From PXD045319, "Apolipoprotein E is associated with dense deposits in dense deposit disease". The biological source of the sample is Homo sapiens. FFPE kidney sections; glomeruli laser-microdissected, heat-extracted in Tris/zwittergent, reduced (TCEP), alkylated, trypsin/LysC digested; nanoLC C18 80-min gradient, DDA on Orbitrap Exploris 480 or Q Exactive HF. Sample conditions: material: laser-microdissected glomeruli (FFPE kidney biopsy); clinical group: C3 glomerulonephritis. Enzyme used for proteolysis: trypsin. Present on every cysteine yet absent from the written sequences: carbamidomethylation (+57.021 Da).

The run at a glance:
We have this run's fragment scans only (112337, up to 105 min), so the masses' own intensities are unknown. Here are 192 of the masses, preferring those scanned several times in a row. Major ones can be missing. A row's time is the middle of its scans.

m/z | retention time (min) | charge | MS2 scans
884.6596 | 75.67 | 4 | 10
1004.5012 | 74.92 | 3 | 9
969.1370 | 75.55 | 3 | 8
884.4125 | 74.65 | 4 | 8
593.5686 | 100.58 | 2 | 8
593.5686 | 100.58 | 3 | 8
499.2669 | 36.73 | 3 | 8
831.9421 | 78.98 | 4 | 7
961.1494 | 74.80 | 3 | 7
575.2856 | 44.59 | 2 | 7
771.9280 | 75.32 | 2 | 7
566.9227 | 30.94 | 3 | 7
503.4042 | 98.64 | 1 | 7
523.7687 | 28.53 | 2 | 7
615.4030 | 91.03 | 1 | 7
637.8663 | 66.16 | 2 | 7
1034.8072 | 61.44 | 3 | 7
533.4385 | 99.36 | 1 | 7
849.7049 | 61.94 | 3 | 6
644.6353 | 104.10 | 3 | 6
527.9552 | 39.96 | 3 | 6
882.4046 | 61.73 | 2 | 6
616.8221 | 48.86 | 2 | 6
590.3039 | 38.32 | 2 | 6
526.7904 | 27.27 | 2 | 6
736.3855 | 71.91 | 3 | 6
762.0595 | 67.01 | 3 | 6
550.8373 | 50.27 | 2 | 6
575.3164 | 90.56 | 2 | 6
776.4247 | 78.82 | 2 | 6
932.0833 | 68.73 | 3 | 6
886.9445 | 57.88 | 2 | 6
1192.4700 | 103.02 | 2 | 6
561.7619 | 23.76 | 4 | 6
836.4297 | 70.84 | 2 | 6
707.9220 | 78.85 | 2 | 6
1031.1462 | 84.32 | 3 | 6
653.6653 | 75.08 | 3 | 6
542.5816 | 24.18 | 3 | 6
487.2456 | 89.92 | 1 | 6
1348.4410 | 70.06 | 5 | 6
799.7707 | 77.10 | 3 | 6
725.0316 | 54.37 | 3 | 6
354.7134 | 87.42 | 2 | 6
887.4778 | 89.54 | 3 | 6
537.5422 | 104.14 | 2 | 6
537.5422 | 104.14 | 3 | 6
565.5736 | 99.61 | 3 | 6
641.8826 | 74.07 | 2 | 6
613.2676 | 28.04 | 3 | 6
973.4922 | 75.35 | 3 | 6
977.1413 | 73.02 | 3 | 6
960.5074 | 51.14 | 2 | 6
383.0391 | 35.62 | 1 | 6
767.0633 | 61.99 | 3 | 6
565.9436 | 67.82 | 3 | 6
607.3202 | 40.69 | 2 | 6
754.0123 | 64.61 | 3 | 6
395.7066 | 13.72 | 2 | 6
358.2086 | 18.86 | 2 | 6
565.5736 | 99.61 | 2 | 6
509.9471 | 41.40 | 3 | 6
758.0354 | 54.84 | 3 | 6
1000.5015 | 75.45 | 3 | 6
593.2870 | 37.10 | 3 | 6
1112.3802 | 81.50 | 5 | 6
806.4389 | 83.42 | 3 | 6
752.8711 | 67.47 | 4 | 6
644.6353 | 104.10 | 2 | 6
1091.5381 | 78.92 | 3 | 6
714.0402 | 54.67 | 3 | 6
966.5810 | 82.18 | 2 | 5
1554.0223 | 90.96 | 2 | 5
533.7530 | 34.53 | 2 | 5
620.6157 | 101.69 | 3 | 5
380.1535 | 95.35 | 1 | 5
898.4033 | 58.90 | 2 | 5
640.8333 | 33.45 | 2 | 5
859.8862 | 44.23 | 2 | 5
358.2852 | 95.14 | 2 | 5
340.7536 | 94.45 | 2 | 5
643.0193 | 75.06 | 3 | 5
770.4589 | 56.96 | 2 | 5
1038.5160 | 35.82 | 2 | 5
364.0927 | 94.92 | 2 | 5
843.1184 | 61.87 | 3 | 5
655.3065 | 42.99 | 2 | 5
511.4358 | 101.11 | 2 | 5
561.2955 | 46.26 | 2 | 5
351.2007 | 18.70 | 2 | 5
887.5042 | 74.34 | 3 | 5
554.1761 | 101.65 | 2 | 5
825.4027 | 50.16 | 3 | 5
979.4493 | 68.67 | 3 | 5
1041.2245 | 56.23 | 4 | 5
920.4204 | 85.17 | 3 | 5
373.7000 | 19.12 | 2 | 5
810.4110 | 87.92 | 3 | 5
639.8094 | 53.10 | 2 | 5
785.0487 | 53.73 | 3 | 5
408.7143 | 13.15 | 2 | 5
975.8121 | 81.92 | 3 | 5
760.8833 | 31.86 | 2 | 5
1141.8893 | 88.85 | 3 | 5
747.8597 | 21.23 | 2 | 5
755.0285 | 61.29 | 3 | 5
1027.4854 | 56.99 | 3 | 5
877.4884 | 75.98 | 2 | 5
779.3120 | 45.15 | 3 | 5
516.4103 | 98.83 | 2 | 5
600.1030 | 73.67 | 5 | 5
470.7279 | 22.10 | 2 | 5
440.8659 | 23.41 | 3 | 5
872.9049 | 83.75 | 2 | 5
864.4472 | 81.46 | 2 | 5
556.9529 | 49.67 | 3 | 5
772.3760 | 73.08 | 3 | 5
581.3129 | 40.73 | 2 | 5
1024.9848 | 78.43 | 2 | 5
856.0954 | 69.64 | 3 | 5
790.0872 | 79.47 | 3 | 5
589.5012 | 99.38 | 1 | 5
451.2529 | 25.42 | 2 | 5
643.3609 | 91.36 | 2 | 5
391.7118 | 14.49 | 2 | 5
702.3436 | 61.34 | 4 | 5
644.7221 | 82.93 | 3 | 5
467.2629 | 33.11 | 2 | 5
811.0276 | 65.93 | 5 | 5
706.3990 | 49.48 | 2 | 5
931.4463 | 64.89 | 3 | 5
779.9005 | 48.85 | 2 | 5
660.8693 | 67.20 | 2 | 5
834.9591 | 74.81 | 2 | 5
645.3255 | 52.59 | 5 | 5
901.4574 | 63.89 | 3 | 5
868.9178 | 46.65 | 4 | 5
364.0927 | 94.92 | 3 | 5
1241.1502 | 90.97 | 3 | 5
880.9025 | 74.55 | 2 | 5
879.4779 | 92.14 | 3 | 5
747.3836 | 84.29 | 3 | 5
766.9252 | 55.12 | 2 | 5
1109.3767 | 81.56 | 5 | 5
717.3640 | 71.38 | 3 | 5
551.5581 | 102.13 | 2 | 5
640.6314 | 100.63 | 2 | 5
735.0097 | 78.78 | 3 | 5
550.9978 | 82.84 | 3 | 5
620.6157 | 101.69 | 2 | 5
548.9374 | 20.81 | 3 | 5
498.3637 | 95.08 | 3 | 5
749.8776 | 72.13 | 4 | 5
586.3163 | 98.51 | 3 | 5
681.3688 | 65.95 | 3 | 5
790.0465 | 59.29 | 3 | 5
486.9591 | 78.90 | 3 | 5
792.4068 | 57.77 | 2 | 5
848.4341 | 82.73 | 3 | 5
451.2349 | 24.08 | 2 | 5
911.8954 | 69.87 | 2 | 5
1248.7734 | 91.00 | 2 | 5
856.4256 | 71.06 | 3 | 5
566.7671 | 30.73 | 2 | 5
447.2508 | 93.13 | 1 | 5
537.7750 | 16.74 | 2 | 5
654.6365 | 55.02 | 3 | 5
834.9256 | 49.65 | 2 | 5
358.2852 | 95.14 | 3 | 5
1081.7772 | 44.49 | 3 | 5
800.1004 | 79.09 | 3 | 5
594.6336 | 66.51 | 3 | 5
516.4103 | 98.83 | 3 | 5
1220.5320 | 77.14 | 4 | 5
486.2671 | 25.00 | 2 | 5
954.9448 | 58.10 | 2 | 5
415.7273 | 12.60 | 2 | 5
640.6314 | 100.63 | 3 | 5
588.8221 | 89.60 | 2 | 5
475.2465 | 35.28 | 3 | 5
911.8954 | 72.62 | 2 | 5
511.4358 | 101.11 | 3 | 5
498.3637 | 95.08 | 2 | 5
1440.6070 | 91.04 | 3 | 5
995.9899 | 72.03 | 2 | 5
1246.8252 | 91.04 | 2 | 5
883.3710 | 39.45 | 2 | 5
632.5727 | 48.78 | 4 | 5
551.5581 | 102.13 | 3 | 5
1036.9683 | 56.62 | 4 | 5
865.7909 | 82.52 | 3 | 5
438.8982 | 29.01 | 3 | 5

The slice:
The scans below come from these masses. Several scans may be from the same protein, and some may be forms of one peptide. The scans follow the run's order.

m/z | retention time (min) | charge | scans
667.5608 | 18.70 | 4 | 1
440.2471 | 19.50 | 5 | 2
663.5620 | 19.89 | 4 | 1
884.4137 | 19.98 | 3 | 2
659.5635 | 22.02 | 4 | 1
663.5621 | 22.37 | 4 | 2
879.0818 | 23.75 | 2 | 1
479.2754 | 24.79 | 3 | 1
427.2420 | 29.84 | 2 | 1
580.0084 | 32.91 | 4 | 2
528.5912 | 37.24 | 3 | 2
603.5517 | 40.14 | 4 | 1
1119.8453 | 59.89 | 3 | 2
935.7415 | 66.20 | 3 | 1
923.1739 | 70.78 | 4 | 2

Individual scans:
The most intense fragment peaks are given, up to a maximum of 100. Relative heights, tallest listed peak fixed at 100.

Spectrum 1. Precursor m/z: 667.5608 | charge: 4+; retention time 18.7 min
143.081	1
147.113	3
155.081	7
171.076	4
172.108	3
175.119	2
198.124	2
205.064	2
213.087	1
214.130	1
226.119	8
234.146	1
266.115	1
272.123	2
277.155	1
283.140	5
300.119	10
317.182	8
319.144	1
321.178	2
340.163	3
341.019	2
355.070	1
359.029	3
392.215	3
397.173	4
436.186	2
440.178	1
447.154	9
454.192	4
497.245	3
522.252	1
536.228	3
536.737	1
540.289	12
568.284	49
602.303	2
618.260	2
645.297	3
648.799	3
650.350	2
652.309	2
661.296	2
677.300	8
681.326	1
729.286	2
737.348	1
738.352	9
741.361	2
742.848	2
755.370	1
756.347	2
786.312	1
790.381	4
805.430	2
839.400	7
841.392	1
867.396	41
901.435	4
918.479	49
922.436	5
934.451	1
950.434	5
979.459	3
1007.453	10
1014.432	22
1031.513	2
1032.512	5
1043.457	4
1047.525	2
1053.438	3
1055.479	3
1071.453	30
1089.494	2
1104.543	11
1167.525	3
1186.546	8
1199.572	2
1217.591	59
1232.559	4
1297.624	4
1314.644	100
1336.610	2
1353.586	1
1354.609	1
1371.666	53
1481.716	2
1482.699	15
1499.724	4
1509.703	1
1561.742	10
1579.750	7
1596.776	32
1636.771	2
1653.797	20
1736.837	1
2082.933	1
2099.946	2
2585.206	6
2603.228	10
Labelled peaks: 143.081 (int. GP(+15.99)-28), 147.113 (y1), 155.081 (int. GP), 171.076 (int. GP(+15.99)), 198.124 (int. PQ-28), 205.064 (int. M(+15.99)G), 214.130 (b2), 226.119 (int. PQ), 283.140 (int. GPQ), 300.119 (int. P(+15.99)GE), 317.182 (y3), 340.163 (int. GPQG), 397.173 (int. PP(+15.99)GE), 447.154 (int. P(+15.99)GEM(+15.99)), 497.245 (b5), 536.228 (b11^2+), 540.289 (a6), 568.284 (b6), 602.303 (int. P(+15.99)GFRGA), 677.300 (b14^2+), 681.326 (b7), 738.352 (b8), 741.361 (y15-18^2+), 790.381 (y16-17^2+), 805.430 (y8), 839.400 (a9), 867.396 (b9), 918.479 (y9), 950.434 (b10-64), 1007.453 (b11-64), 1014.432 (b10), 1043.457 (a11), 1047.525 (y10), 1053.438 (b11-18), 1071.453 (b11), 1104.543 (y11), 1167.525 (b24-17^2+), 1199.572 (y12-18), 1217.591 (y12), 1232.559 (b25^2+), 1297.624 (y13-17), 1314.644 (y13), 1353.586 (b14), 1371.666 (y14), 1481.716 (y15-18), 1482.699 (y15-17), 1499.724 (y15), 1579.750 (y16-17), 1596.776 (y16), 1636.771 (y17-17), 1653.797 (y17), 1736.837 (y18-64), 2082.933 (y21-17), 2099.946 (y21)
Proposed peptides:
- RGP(+15.99)P(+15.99)GAP(+15.99)GEM(+15.99)GPQGPP(+15.99)GEP(+15.99)GFRGAP(+15.99)GK | 75%
Source protein: Collagen alpha-2(IV) chain (COL4A2, P08572), if the peptide is right

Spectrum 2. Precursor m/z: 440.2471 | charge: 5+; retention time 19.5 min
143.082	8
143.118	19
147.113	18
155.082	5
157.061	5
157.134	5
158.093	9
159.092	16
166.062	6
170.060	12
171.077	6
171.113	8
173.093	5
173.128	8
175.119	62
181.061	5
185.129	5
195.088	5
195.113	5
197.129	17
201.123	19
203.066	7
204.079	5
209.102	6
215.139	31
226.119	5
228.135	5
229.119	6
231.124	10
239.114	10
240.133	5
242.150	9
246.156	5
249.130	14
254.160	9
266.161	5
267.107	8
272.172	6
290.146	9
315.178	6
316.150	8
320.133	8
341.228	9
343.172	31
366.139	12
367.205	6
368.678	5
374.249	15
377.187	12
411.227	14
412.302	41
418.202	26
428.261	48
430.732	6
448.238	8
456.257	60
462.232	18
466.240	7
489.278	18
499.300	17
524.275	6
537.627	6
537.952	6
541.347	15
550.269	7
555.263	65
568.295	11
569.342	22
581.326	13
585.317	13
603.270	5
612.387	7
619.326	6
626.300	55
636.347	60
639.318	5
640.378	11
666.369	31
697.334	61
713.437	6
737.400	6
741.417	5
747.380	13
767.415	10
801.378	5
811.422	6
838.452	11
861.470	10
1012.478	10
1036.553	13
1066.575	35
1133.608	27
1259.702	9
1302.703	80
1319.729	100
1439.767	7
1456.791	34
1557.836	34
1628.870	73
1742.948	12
Labelled peaks: 158.093 (y1-17), 175.119 (y1), 228.135 (int. GVA), 246.156 (y2), 315.178 (a3), 343.172 (b3), 428.261 (a4), 448.238 (y8-17^2+), 456.257 (b4), 499.300 (y5), 541.347 (a5), 569.342 (b5), 581.326 (y16^3+), 612.387 (a6), 640.378 (b6), 767.415 (y7-17), 1066.575 (y10), 1302.703 (y12-17), 1319.729 (y12), 1439.767 (y13-17), 1456.791 (y13), 1557.836 (y14), 1628.870 (y15)
Proposed peptides:
- REGLLATHPRPGQERPGVAR | 99%
Source protein: Microtubule-associated protein 1S (MAP1S, Q66K74)
Likely co-fragmented peptide: KHEAFESDLAAHQDR/4 at m/z 439.21, with 266.161 (b2), 290.146 (y2), 418.202 (y3), 466.240 (b4), 555.263 (y4), 626.300 (y5), 697.334 (y6), 1012.478 (y9)

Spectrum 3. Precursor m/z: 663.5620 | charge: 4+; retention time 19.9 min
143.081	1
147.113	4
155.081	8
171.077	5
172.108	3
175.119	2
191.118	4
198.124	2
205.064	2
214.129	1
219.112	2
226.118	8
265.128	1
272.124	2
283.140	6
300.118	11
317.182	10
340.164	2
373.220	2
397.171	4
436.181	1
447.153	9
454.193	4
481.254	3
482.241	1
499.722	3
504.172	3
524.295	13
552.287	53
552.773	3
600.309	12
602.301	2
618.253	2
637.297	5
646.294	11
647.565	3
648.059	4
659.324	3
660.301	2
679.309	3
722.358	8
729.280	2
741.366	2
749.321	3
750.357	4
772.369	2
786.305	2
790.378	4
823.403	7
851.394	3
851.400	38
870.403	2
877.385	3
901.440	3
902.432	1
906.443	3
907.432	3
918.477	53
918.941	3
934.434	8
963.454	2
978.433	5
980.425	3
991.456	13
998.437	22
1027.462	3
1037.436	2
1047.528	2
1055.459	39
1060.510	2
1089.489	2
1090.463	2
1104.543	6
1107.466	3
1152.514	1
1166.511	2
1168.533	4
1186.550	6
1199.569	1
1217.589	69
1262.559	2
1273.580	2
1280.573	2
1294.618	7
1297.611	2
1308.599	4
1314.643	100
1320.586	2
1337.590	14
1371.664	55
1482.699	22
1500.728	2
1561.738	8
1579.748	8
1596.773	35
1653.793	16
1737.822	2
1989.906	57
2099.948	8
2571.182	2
Labelled peaks: 143.081 (int. P(+15.99)G-28), 147.113 (y1), 155.081 (int. GP), 171.077 (int. P(+15.99)G), 198.124 (int. PQ-28), 205.064 (int. M(+15.99)G), 214.129 (b2), 226.118 (int. PQ), 283.140 (int. GPQ), 300.118 (int. P(+15.99)GE), 317.182 (y3), 340.164 (int. GPQG), 397.171 (int. PP(+15.99)GE), 447.153 (int. P(+15.99)GEM(+15.99)), 481.254 (b5), 499.722 (b10^2+), 504.172 (int. P(+15.99)GEM(+15.99)G), 524.295 (a6), 552.287 (b6), 552.773 (y11^2+), 602.301 (int. P(+15.99)GFRGA), 647.565 (p-64^4+), 722.358 (b8), 741.366 (y15-18^2+), 750.357 (y15^2+), 790.378 (y16-17^2+), 823.403 (a9), 851.400 (b9), 918.477 (y9), 934.434 (b10-64), 980.425 (b10-18), 991.456 (b11-64), 998.437 (b10), 1027.462 (a11), 1037.436 (b11-18), 1047.528 (y10), 1055.459 (b11), 1104.543 (y11), 1152.514 (b12), 1199.569 (y12-18), 1217.589 (y12), 1262.559 (b13-18), 1280.573 (b13), 1297.611 (y13-17), 1314.643 (y13), 1337.590 (b14), 1371.664 (y14), 1482.699 (y15-17), 1579.748 (y16-17), 1596.773 (y16), 1653.793 (y17), 2099.948 (y21)
Proposed peptides:
- RGPP(+15.99)GAP(+15.99)GEM(+15.99)GPQGPP(+15.99)GEP(+15.99)GFRGAP(+15.99)GK | 70%
Source protein: Collagen alpha-2(IV) chain (COL4A2, P08572), if the peptide is right

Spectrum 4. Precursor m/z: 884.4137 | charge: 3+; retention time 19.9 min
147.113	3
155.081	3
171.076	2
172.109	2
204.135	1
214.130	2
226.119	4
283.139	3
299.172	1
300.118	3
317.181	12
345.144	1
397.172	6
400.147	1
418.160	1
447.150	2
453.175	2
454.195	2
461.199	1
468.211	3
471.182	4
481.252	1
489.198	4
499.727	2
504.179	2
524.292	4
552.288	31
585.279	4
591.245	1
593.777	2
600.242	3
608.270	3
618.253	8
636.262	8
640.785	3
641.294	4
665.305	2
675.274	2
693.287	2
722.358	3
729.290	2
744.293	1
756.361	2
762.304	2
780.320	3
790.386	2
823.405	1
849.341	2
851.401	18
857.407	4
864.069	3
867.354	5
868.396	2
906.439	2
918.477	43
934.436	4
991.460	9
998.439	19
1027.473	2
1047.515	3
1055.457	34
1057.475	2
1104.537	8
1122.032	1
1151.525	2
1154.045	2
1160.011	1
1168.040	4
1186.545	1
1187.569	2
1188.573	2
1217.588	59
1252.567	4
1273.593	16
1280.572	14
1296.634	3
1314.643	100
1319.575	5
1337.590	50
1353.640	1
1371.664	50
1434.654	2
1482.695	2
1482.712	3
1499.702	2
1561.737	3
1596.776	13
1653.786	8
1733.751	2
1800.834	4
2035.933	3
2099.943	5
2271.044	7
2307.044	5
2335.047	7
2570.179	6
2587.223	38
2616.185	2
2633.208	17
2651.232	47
Labelled peaks: 147.113 (y1), 155.081 (int. GP), 171.076 (int. P(+15.99)G), 204.135 (y2), 214.130 (b2), 226.119 (int. PQ), 283.139 (int. GPQ), 299.172 (y3-18), 300.118 (int. P(+15.99)GE), 317.181 (y3), 397.172 (int. PP(+15.99)GE), 447.150 (int. P(+15.99)GEM(+15.99)), 481.252 (b5), 499.727 (b10^2+), 504.179 (int. P(+15.99)GEM(+15.99)G), 524.292 (a6), 552.288 (b6), 640.785 (b13^2+), 722.358 (b8), 790.386 (y16-17^2+), 823.405 (a9), 851.401 (b9), 918.477 (y9), 934.436 (b10-64), 991.460 (b11-64), 998.439 (b10), 1047.515 (y10), 1055.457 (b11), 1104.537 (y11), 1168.040 (b24^2+), 1217.588 (y12), 1252.567 (a13), 1273.593 (b14-64), 1280.572 (b13), 1296.634 (y13-18), 1314.643 (y13), 1319.575 (b14-18), 1337.590 (b14), 1353.640 (y14-18), 1371.664 (y14), 1434.654 (b15), 1482.695 (y15-17), 1596.776 (y16), 1653.786 (y17), 1733.751 (b18), 1800.834 (y18), 2035.933 (y21-64), 2099.943 (y21), 2271.044 (b24-64), 2307.044 (a24), 2335.047 (b24), 2651.232 (p)
Proposed peptides:
- RGPP(+15.99)GAP(+15.99)GEM(+15.99)GPQGPP(+15.99)GEP(+15.99)GFRGAP(+15.99)GK | 70%
- RGP(+15.99)PGAP(+15.99)GEM(+15.99)GPQGPP(+15.99)GEP(+15.99)GFRGAP(+15.99)GK | 5%
Source protein: Collagen alpha-2(IV) chain (COL4A2, P08572), if the peptide is right

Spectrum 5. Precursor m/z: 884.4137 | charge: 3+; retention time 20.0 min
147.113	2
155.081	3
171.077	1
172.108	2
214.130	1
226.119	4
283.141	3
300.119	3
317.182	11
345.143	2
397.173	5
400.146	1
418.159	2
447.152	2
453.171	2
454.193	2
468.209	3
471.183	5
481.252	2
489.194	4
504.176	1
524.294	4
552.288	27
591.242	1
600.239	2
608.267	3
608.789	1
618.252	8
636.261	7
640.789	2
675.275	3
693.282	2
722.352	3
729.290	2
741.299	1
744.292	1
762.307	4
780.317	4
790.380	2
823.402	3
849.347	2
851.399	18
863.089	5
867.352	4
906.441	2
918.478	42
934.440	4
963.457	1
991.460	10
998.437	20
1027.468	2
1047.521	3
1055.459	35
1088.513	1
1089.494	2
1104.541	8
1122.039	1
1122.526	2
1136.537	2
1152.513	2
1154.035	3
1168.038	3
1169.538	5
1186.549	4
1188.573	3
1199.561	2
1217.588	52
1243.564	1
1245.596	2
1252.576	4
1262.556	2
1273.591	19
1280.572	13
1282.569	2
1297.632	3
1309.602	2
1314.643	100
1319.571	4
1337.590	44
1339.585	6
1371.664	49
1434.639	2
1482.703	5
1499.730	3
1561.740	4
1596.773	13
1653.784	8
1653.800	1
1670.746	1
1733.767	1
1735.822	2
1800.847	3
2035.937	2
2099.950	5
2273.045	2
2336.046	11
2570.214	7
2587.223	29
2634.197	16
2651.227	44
Labelled peaks: 147.113 (y1), 155.081 (int. GP), 171.077 (int. P(+15.99)G), 214.130 (b2), 226.119 (int. PQ), 283.141 (int. GPQ), 300.119 (int. P(+15.99)GE), 317.182 (y3), 397.173 (int. PP(+15.99)GE), 447.152 (int. P(+15.99)GEM(+15.99)), 481.252 (b5), 504.176 (int. P(+15.99)GEM(+15.99)G), 524.294 (a6), 552.288 (b6), 640.789 (b13^2+), 722.352 (b8), 790.380 (y16-17^2+), 823.402 (a9), 851.399 (b9), 918.478 (y9), 934.440 (b10-64), 991.460 (b11-64), 998.437 (b10), 1027.468 (a11), 1047.521 (y10), 1055.459 (b11), 1088.513 (b12-64), 1104.541 (y11), 1152.513 (b12), 1168.038 (b24^2+), 1217.588 (y12), 1252.576 (a13), 1262.556 (b13-18), 1273.591 (b14-64), 1280.572 (b13), 1297.632 (y13-17), 1309.602 (a14), 1314.643 (y13), 1319.571 (b14-18), 1337.590 (b14), 1371.664 (y14), 1434.639 (b15), 1482.703 (y15-17), 1499.730 (y15), 1596.773 (y16), 1653.800 (y17), 1733.767 (b18), 1800.847 (y18), 2035.937 (y21-64), 2099.950 (y21), 2651.227 (p)
Proposed peptides:
- RGPP(+15.99)GAP(+15.99)GEM(+15.99)GPQGPP(+15.99)GEP(+15.99)GFRGAP(+15.99)GK | 70%
Source protein: Collagen alpha-2(IV) chain (COL4A2, P08572), if the peptide is right

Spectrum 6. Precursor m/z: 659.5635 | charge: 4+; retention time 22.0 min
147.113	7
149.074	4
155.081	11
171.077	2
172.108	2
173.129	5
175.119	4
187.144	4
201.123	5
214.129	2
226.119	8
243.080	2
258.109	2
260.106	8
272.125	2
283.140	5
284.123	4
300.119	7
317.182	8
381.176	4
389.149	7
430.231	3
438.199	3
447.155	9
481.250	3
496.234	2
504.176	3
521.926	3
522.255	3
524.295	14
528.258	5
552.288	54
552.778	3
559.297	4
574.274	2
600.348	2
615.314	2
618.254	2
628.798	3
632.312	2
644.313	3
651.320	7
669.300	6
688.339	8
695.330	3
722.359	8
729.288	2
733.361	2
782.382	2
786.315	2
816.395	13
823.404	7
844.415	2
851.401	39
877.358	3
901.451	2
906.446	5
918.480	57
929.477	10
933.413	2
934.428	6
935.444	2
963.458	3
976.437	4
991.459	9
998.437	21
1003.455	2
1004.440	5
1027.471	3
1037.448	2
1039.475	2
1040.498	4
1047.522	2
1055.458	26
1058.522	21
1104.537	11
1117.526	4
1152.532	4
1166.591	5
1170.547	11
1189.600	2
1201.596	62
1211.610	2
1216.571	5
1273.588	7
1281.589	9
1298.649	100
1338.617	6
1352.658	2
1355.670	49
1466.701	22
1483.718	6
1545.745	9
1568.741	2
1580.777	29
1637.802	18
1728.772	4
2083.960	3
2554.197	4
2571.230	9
Labelled peaks: 147.113 (y1), 155.081 (int. GP), 171.077 (int. P(+15.99)G), 214.129 (b2), 226.119 (int. PQ), 283.140 (int. GPQ), 284.123 (int. PGE), 300.119 (int. P(+15.99)GE), 317.182 (y3), 381.176 (int. PPGE), 447.155 (int. P(+15.99)GEM(+15.99)), 481.250 (b5), 504.176 (int. P(+15.99)GEM(+15.99)G), 524.295 (a6), 552.288 (b6), 552.778 (y11^2+), 669.300 (b14^2+), 695.330 (y21^3+), 722.359 (b8), 733.361 (y15-18^2+), 782.382 (y16-17^2+), 823.404 (a9), 851.401 (b9), 901.451 (y9-17), 918.480 (y9), 991.459 (b11-64), 998.437 (b10), 1037.448 (b11-18), 1047.522 (y10), 1055.458 (b11), 1104.537 (y11), 1201.596 (y12), 1216.571 (b13-64), 1273.588 (b14-64), 1298.649 (y13), 1355.670 (y14), 1466.701 (y15-17), 1483.718 (y15), 1580.777 (y16), 1637.802 (y17), 2083.960 (y21)
Proposed peptides:
- RGPP(+15.99)GAP(+15.99)GEM(+15.99)GPQGPPGEP(+15.99)GFRGAP(+15.99)GK | 70%
Source protein: Collagen alpha-2(IV) chain (COL4A2, P08572), if the peptide is right

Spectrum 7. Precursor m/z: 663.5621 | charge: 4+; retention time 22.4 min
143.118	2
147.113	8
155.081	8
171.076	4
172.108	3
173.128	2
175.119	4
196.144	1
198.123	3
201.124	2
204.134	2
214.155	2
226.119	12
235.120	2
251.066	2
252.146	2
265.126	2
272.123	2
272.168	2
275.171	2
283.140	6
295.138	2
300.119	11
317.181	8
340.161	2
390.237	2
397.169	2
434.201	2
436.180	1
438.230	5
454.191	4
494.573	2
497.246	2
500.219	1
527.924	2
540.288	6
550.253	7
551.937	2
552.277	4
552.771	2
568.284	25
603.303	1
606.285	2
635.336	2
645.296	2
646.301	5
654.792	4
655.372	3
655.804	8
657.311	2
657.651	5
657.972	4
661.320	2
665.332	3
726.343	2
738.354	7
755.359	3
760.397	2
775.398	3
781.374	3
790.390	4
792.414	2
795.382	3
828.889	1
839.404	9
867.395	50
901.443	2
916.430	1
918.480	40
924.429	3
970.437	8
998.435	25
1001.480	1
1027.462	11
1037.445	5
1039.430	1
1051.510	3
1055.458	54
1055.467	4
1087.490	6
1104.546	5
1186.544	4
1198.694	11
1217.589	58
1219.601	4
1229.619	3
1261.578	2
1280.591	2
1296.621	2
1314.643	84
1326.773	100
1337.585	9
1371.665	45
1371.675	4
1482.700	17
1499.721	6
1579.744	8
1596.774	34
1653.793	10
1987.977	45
Labelled peaks: 147.113 (y1), 155.081 (int. GP), 171.076 (int. GP(+15.99)), 198.123 (int. PQ-28), 204.134 (y2), 226.119 (int. PQ), 283.140 (int. GPQ), 300.119 (int. P(+15.99)GE), 317.181 (y3), 340.161 (int. GPQG), 397.169 (int. PP(+15.99)GE), 434.201 (b9^2+), 497.246 (b5), 540.288 (a6), 551.937 (y17^3+), 552.771 (y11^2+), 568.284 (b6), 738.354 (b8), 839.404 (a9), 867.395 (b9), 918.480 (y9), 970.437 (a10), 998.435 (b10), 1027.462 (a11), 1037.445 (b11-18), 1055.458 (b11), 1104.546 (y11), 1217.589 (y12), 1296.621 (y13-18), 1314.643 (y13), 1337.585 (b14), 1371.665 (y14), 1482.700 (y15-17), 1499.721 (y15), 1579.744 (y16-17), 1596.774 (y16), 1653.793 (y17)
Proposed peptides:
- RGP(+15.99)P(+15.99)GAP(+15.99)GEMGPQGPP(+15.99)GEP(+15.99)GFRGAP(+15.99)GK | 70%
Source protein: Collagen alpha-2(IV) chain (COL4A2, P08572), if the peptide is right

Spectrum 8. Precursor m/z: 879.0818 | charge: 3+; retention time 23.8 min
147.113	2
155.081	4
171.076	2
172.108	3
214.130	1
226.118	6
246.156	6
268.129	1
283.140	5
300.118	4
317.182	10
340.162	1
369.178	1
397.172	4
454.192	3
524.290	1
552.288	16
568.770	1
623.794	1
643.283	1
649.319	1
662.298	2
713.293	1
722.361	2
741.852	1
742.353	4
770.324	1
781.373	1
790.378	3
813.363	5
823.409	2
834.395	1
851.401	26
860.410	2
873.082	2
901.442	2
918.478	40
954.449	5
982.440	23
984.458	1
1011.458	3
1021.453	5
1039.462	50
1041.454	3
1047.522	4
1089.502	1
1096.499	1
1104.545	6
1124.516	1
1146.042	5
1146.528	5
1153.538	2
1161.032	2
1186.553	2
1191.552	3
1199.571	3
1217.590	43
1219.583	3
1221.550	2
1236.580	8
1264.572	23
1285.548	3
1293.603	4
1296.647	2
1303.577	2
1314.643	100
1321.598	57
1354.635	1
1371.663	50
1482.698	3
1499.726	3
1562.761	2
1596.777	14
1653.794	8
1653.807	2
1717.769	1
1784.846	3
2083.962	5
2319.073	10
Labelled peaks: 147.113 (y1), 155.081 (int. GP), 171.076 (int. P(+15.99)G), 214.130 (b2), 226.118 (int. PQ), 268.129 (int. GPP(+15.99)), 283.140 (int. GPQ), 300.118 (int. P(+15.99)GE), 317.182 (y3), 340.162 (int. GPQG), 397.172 (int. PP(+15.99)GE), 524.290 (a6), 552.288 (b6), 649.319 (y13-17^2+), 722.361 (b8), 741.852 (y15-17^2+), 790.378 (y16-17^2+), 823.409 (a9), 851.401 (b9), 873.082 (p-18^3+), 918.478 (y9), 954.449 (a10), 982.440 (b10), 1021.453 (b11-18), 1039.462 (b11), 1047.522 (y10), 1104.545 (y11), 1124.516 (b23^2+), 1199.571 (y12-18), 1217.590 (y12), 1236.580 (a13), 1264.572 (b13), 1293.603 (a14), 1296.647 (y13-18), 1303.577 (b14-18), 1314.643 (y13), 1321.598 (b14), 1354.635 (y14-17), 1371.663 (y14), 1482.698 (y15-17), 1499.726 (y15), 1596.777 (y16), 1653.794 (y17), 1717.769 (b18), 1784.846 (y18), 2083.962 (y21), 2319.073 (b24)
Proposed peptides:
- RGPP(+15.99)GAP(+15.99)GEMGPQGPP(+15.99)GEP(+15.99)GFRGAP(+15.99)GK | 70%
Source protein: Collagen alpha-2(IV) chain (COL4A2, P08572), if the peptide is right

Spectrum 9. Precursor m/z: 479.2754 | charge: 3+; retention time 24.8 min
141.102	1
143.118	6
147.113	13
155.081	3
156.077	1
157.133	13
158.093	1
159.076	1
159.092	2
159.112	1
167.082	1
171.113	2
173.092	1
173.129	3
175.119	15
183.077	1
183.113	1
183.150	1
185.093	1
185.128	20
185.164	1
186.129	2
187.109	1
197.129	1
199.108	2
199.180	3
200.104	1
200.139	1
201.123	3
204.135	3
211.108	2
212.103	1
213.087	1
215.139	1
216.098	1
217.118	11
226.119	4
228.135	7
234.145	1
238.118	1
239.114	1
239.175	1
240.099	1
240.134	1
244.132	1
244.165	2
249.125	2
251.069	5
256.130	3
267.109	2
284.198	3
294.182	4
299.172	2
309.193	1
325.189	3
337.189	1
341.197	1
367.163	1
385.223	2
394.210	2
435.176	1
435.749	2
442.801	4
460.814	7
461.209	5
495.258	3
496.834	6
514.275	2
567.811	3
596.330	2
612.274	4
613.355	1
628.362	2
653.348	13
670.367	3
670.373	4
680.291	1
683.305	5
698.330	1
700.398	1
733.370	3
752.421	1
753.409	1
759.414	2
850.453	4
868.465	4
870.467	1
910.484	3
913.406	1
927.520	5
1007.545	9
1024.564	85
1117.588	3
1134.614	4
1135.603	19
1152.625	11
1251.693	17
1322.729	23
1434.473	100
Labelled peaks: 143.118 (int. AV-28), 155.081 (int. PG), 157.133 (a2), 158.093 (y1-17), 159.076 (int. GT), 171.113 (int. AV), 173.129 (int. TV-28), 175.119 (y1), 183.113 (int. TV-18), 185.128 (b2), 200.139 (int. VQ-28), 201.123 (int. TV), 226.119 (int. QP), 228.135 (int. VQ), 238.118 (int. PGT-18), 256.130 (int. PGT), 284.198 (b3), 299.172 (int. AVQ), 325.189 (int. VQP), 385.223 (y7^2+), 435.749 (y8^2+), 567.811 (y11-18^2+), 596.330 (y5-17), 613.355 (y5), 653.348 (y6-17), 670.373 (y6), 752.421 (y7-17), 910.484 (y9-17), 927.520 (y9), 1007.545 (y10-17), 1024.564 (y10), 1134.614 (y11-18), 1135.603 (y11-17), 1152.625 (y11), 1251.693 (y12), 1322.729 (y13)
Proposed peptides:
- IAVQPGTVGPQGRR | 99%
Source protein: Collagen alpha-2(IV) chain (COL4A2, P08572)

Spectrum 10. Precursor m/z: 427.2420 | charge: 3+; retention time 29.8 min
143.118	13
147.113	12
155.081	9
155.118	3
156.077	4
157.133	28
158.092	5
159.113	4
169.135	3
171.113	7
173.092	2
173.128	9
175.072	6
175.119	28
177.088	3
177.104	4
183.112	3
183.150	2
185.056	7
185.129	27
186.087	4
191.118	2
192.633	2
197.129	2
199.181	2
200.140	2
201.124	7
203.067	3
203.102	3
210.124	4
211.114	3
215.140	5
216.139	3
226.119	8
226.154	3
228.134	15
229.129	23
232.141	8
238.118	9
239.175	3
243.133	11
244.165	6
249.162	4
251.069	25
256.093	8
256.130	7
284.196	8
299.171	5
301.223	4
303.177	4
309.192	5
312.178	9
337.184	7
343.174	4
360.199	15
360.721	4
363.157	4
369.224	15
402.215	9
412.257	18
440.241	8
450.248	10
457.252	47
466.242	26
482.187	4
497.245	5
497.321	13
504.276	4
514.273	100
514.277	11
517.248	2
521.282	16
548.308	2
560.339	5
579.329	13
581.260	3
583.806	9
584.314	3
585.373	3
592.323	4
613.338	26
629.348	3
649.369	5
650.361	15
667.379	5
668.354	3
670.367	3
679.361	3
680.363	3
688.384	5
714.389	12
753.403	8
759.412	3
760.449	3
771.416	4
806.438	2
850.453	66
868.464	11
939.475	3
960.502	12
Compared with scan 9, the neutral mass is about 156.10 Da lighter. Recurring here: that scan's b2, b3 and y1. Shifted by that mass: that scan's y5 to 457.252 (y4 here), y6 to 514.273 (y5 here), y9 to 771.416 (y8 here), y10 to 868.464 (y9 here).
Labelled peaks: 143.118 (int. AV-28), 155.081 (int. PG), 157.133 (a2), 158.092 (y1-17), 171.113 (int. AV), 173.128 (int. TV-28), 175.119 (y1), 183.112 (int. TV-18), 185.129 (b2), 186.087 (int. QG), 200.140 (int. VQ-28), 201.124 (int. TV), 226.119 (int. QP), 228.134 (int. VQ), 229.129 (y4^2+), 232.141 (y2), 238.118 (int. PGT-18), 256.130 (int. PGT), 284.196 (b3), 299.171 (int. AVQ), 343.174 (y3-17), 360.199 (y3), 412.257 (b4), 457.252 (y4), 497.245 (y5-17), 514.273 (y5), 613.338 (y6), 649.369 (b7-18), 667.379 (b7), 714.389 (y7), 753.403 (y8-18), 771.416 (y8), 806.438 (b9-17), 850.453 (y9-18), 868.464 (y9)
Proposed peptides:
- IAVQPGTVGPQGR | 99%
Source protein: Collagen alpha-2(IV) chain (COL4A2, P08572)

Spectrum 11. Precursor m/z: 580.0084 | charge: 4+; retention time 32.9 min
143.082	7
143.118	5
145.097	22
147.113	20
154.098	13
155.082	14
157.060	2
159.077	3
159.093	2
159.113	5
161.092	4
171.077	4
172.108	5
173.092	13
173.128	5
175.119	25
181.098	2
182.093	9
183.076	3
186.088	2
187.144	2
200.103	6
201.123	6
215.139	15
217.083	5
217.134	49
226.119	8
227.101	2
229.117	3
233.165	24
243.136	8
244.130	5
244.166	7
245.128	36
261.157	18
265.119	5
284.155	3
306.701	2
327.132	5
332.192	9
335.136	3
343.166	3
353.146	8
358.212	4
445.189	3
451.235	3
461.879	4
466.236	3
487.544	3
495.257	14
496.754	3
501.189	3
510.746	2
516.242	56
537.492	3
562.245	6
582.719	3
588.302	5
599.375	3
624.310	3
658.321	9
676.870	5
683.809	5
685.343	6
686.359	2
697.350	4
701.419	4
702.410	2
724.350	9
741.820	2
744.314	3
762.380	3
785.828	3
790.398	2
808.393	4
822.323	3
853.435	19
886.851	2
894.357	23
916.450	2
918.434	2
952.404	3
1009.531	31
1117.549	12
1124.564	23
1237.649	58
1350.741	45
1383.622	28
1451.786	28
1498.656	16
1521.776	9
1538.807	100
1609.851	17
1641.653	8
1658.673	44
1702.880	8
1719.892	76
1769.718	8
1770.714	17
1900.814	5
Labelled peaks: 145.097 (a2), 147.113 (y1), 155.082 (b2-18), 173.092 (b2), 244.130 (y2-17), 261.157 (y2), 332.192 (y3), 358.212 (int. PFI), 461.879 (y12^3+), 495.257 (y4), 658.321 (y5), 683.809 (y12-17^2+), 894.357 (y15^2+), 1383.622 (y12), 1498.656 (y13), 1641.653 (y14-17), 1658.673 (y14), 1769.718 (y15-18), 1770.714 (y15-17), 1900.814 (y16)
Proposed peptides:
- ATPFIECN(+0.98)GGRGTCHYYANK | 98%
Source protein: Collagen alpha-2(IV) chain (COL4A2, P08572)

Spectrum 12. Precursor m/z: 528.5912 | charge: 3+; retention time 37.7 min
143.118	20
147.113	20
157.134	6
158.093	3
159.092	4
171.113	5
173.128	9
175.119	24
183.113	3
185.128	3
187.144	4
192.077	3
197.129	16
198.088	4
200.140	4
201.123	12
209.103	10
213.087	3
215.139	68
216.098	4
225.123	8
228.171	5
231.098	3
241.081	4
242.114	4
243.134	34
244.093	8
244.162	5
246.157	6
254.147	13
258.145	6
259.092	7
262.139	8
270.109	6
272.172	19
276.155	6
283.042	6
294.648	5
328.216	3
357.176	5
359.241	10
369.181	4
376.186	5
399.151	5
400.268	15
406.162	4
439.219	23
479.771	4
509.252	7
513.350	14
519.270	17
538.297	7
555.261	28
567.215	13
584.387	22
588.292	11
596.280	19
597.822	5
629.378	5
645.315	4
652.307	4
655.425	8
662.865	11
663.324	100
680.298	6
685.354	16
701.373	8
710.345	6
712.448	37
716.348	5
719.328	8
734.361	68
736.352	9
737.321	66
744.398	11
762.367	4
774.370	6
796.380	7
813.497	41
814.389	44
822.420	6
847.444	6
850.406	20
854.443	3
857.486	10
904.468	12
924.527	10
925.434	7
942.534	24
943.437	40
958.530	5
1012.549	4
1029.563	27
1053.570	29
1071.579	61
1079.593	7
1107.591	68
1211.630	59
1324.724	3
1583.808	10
Labelled peaks: 158.093 (y1-17), 175.119 (y1), 198.088 (int. AGS-18), 209.103 (b2), 216.098 (int. AGS), 246.157 (y2), 294.648 (y5-18^2+), 357.176 (int. QDL), 359.241 (y3), 519.270 (y4), 567.215 (b5), 588.292 (y5-18), 645.315 (y6-18), 652.307 (a6), 663.324 (y6), 680.298 (b6), 716.348 (y7-18), 734.361 (y7), 737.321 (b7), 847.444 (y8), 850.406 (b8), 904.468 (y9)
Proposed peptides:
- AHN(+0.98)QDLGLAGSCLAR | 70%
- AHNQ(+0.98)DLGLAGSCLAR | 25%
Source protein: Collagen alpha-2(IV) chain (COL4A2, P08572)

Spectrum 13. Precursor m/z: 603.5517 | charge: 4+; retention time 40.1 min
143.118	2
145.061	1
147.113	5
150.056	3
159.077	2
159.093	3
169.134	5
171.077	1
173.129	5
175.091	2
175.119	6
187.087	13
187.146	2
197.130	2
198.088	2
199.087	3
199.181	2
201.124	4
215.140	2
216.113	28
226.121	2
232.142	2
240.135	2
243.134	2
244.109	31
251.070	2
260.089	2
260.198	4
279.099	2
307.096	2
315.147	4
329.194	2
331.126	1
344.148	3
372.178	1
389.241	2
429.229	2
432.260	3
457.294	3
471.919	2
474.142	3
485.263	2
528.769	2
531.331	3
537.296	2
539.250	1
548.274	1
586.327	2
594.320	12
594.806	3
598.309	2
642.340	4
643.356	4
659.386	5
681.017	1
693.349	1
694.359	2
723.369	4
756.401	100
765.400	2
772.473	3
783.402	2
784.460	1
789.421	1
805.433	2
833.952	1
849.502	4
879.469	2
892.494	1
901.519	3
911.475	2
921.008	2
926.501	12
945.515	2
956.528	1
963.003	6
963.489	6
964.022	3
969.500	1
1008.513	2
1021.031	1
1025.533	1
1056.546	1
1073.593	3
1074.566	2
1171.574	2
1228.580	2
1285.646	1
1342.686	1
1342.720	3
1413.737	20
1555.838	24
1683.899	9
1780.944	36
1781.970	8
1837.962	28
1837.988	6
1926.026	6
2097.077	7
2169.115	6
Labelled peaks: 145.061 (int. SG), 159.093 (imm W), 171.077 (int. P(+15.99)G), 175.119 (y1), 216.113 (a2), 226.121 (int. PQ), 244.109 (b2), 260.089 (int. GDS), 315.147 (b3), 329.194 (y3), 331.126 (int. AGDS), 457.294 (y4), 528.769 (y10-17^2+), 537.296 (y10^2+), 586.327 (y5), 594.320 (y17^3+), 642.340 (y19^3+), 643.356 (y6), 723.369 (y22^3+), 756.401 (y7), 833.952 (y16-17^2+), 926.501 (y9), 963.003 (y19^2+), 1056.546 (y10-17), 1073.593 (y10), 1342.720 (y13), 1555.838 (y15), 1683.899 (y16), 1780.944 (y17), 1837.962 (y18), 2097.077 (y21)
Proposed peptides:
- GWAGDSGPQGRP(+15.99)GVFGLP(+15.99)GEKGPR | 70%
Source protein: Collagen alpha-2(IV) chain (COL4A2, P08572), if the peptide is right

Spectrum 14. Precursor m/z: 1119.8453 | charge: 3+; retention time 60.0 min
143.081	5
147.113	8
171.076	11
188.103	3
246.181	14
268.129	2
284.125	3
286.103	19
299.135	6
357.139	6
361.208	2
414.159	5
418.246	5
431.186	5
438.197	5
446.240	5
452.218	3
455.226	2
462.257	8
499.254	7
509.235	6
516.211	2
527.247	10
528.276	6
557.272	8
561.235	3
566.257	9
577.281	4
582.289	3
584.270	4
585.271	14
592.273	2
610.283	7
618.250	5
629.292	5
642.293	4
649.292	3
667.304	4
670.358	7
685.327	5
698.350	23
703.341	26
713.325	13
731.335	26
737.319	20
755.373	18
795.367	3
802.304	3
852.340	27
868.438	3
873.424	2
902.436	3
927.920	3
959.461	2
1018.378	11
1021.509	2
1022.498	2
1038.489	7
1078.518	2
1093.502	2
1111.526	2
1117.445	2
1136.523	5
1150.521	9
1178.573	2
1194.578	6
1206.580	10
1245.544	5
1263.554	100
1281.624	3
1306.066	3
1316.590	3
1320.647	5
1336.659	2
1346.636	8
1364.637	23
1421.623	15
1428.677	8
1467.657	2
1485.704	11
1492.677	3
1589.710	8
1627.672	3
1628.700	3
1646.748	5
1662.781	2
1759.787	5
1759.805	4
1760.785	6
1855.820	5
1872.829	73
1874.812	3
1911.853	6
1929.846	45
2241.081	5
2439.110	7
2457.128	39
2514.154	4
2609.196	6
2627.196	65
Labelled peaks: 143.081 (int. P(+15.99)G-28), 147.113 (y1), 171.076 (int. P(+15.99)G), 246.181 (y2), 268.129 (int. P(+15.99)GP), 284.125 (int. GP(+15.99)P(+15.99)), 286.103 (int. P(+15.99)GD), 299.135 (int. P(+15.99)GQ), 357.139 (int. P(+15.99)GDA), 361.208 (y3), 438.197 (int. P(+15.99)GPP(+15.99)G), 452.218 (int. P(+15.99)P(+15.99)GPA), 462.257 (y4), 509.235 (int. P(+15.99)P(+15.99)GPAG), 527.247 (int. P(+15.99)GQID), 561.235 (b6), 577.281 (y5), 585.271 (int. P(+15.99)GPP(+15.99)GF), 618.250 (b7), 703.341 (a8), 713.325 (b8-18), 731.335 (b8), 737.319 (y6), 795.367 (y15^2+), 852.340 (y7), 927.920 (y18-18^2+), 1150.521 (y10), 1245.544 (y11-18), 1263.554 (y11), 1421.623 (y13), 1428.677 (b15), 1485.704 (b16), 1492.677 (y14), 1589.710 (y15), 1646.748 (y16), 1759.787 (y17), 1760.785 (y17 iso1), 1855.820 (y18-17), 1872.829 (y18), 1911.853 (y19-18), 1929.846 (y19), 2439.110 (y24-18), 2457.128 (y24), 2514.154 (y25), 2609.196 (y26-18), 2627.196 (y26)
Proposed peptides:
- GFP(+15.99)GDAGLP(+15.99)GPP(+15.99)GFLGP(+15.99)P(+15.99)GPAGTP(+15.99)GQIDCDTDVK | 65%
Source protein: Collagen alpha-2(IV) chain (COL4A2, P08572), if the peptide is right

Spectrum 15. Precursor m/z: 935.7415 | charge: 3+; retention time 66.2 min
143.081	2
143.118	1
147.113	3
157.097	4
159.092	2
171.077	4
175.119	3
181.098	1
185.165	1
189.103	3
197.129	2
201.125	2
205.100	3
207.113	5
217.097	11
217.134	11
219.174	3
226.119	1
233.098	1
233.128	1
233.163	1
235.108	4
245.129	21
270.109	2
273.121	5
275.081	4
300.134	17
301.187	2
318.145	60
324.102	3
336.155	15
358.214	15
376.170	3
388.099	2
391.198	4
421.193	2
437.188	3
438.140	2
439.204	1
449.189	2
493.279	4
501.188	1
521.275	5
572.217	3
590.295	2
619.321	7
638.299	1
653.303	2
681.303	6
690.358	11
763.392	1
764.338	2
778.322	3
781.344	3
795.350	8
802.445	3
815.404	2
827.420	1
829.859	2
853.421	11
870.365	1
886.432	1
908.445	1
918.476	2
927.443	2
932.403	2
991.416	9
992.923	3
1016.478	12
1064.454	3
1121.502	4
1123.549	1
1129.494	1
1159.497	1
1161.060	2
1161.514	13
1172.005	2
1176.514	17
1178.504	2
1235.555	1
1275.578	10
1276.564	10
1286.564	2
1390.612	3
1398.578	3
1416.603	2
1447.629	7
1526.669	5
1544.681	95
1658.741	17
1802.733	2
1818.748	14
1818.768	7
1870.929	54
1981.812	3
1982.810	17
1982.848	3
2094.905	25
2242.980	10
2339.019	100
Labelled peaks: 147.113 (y1), 205.100 (int. TM-28), 207.113 (a2), 217.097 (b2-18), 217.134 (int. PF-28), 233.098 (int. TM), 235.108 (b2), 245.129 (int. PF), 270.109 (int. PGD), 275.081 (int. CN), 318.145 (b3-18), 324.102 (int. YC), 336.155 (b3), 358.214 (int. PFL), 376.170 (int. MPF), 437.188 (int. LYC), 449.189 (b4-18), 521.275 (int. PFLY), 619.321 (y5), 638.299 (y10^2+), 690.358 (y6), 764.338 (y13-17^2+), 795.350 (int. PFLYCN), 829.859 (y14^2+), 853.421 (y7), 991.416 (y16^2+), 1016.478 (y8), 1121.502 (y18^2+), 1129.494 (b9-18), 1159.497 (y9-17), 1161.514 (y19-17^2+), 1176.514 (y9), 1235.555 (y20^2+), 1275.578 (y10), 1390.612 (y11), 1398.578 (b12-17), 1447.629 (y12), 1526.669 (y13-18), 1544.681 (y13), 1658.741 (y14), 1818.748 (y15), 1981.812 (y16), 2094.905 (y17), 2339.019 (y19)
Proposed peptides:
- FSTMPFLYCNPGDVCYYASRNDK | 99%
Source protein: Collagen alpha-2(IV) chain (COL4A2, P08572)

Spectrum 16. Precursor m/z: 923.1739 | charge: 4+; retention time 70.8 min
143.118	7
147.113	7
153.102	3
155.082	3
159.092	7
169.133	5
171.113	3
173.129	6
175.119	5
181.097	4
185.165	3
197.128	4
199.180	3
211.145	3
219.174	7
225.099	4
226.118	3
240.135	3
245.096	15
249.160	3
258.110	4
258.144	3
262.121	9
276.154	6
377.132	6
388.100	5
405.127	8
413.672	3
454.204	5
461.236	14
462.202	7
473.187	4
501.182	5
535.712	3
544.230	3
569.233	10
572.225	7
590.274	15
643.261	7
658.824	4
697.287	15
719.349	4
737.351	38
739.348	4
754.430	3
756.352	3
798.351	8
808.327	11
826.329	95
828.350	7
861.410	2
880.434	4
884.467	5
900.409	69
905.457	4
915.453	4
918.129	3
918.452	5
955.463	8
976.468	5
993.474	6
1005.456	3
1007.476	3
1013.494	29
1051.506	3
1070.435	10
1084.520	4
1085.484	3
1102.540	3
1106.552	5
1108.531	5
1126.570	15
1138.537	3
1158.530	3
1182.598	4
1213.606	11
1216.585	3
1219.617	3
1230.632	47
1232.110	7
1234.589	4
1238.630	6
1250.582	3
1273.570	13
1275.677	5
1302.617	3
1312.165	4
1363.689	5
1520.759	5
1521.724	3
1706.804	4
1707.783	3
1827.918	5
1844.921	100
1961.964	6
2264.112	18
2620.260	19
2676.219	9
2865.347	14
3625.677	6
Labelled peaks: 147.113 (y1), 159.092 (imm W), 169.133 (int. PV-28), 197.128 (int. PV), 225.099 (b2), 245.096 (int. PM(+15.99)), 258.110 (int. QE), 258.144 (y2-18), 276.154 (y2), 405.127 (int. PM(+15.99)C), 413.672 (b7^2+), 454.204 (b4), 461.236 (y4), 462.202 (b8^2+), 535.712 (b9^2+), 569.233 (b5), 590.274 (y5), 697.287 (b6), 719.349 (y6-18), 737.351 (y6), 808.327 (b7-18), 826.329 (b7), 900.409 (y7), 955.463 (y24^3+), 1013.494 (y8), 1070.435 (b9), 1085.484 (b18^2+), 1126.570 (y9), 1213.606 (y10), 1230.632 (y21^2+), 1273.570 (b22-18^2+), 1706.804 (y14), 1707.783 (b29^2+), 1961.964 (y16), 2264.112 (y19), 2620.260 (y22)
Proposed peptides:
- HSQTDQEPM(+15.99)CPVGMNK(+14.02)LWSGYSLLYFEGQEK | 75%
- HSQTDQEP(+15.99)MCPVGMNK(+14.02)LWSGYSLLYFEGQEK | 10%
Source protein: Collagen alpha-2(IV) chain (COL4A2, P08572)

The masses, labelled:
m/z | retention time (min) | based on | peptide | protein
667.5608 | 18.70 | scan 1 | RGP(+15.99)P(+15.99)GAP(+15.99)GEM(+15.99)GPQGPP(+15.99)GEP(+15.99)GFRGAP(+15.99)GK (uncertain) | COL4A2, if the peptide is right
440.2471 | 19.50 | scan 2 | REGLLATHPRPGQERPGVAR | MAP1S
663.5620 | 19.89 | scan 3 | RGPP(+15.99)GAP(+15.99)GEM(+15.99)GPQGPP(+15.99)GEP(+15.99)GFRGAP(+15.99)GK (uncertain) | COL4A2, if the peptide is right
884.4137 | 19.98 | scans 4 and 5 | RGPP(+15.99)GAP(+15.99)GEM(+15.99)GPQGPP(+15.99)GEP(+15.99)GFRGAP(+15.99)GK (uncertain) | COL4A2, if the peptide is right
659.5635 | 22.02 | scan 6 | RGPP(+15.99)GAP(+15.99)GEM(+15.99)GPQGPPGEP(+15.99)GFRGAP(+15.99)GK (uncertain) | COL4A2, if the peptide is right
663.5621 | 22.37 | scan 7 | RGP(+15.99)P(+15.99)GAP(+15.99)GEMGPQGPP(+15.99)GEP(+15.99)GFRGAP(+15.99)GK (uncertain) | COL4A2, if the peptide is right
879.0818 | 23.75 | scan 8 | RGPP(+15.99)GAP(+15.99)GEMGPQGPP(+15.99)GEP(+15.99)GFRGAP(+15.99)GK (uncertain) | COL4A2, if the peptide is right
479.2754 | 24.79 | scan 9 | IAVQPGTVGPQGRR | COL4A2
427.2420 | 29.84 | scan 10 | IAVQPGTVGPQGR | COL4A2
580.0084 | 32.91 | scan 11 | ATPFIECN(+0.98)GGRGTCHYYANK | COL4A2
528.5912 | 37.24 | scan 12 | AHN(+0.98)QDLGLAGSCLAR (site uncertain) | COL4A2
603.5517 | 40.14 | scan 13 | GWAGDSGPQGRP(+15.99)GVFGLP(+15.99)GEKGPR (uncertain) | COL4A2, if the peptide is right
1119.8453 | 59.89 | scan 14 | GFP(+15.99)GDAGLP(+15.99)GPP(+15.99)GFLGP(+15.99)P(+15.99)GPAGTP(+15.99)GQIDCDTDVK (uncertain) | COL4A2, if the peptide is right
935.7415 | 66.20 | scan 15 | FSTMPFLYCNPGDVCYYASRNDK | COL4A2
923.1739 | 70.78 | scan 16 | HSQTDQEPM(+15.99)CPVGMNK(+14.02)LWSGYSLLYFEGQEK (site uncertain) | COL4A2

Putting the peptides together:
- Scans 9, 10, 11, 12, 15 and 16: 6 peptides of Collagen alpha-2(IV) chain (COL4A2, P08572). These scans cover residues 1397-1410, 1495-1563 and 1652-1671 of its 1712 residues. Scans 1, 3, 4, 5, 6, 7, 8, 13 and 14 may belong here too.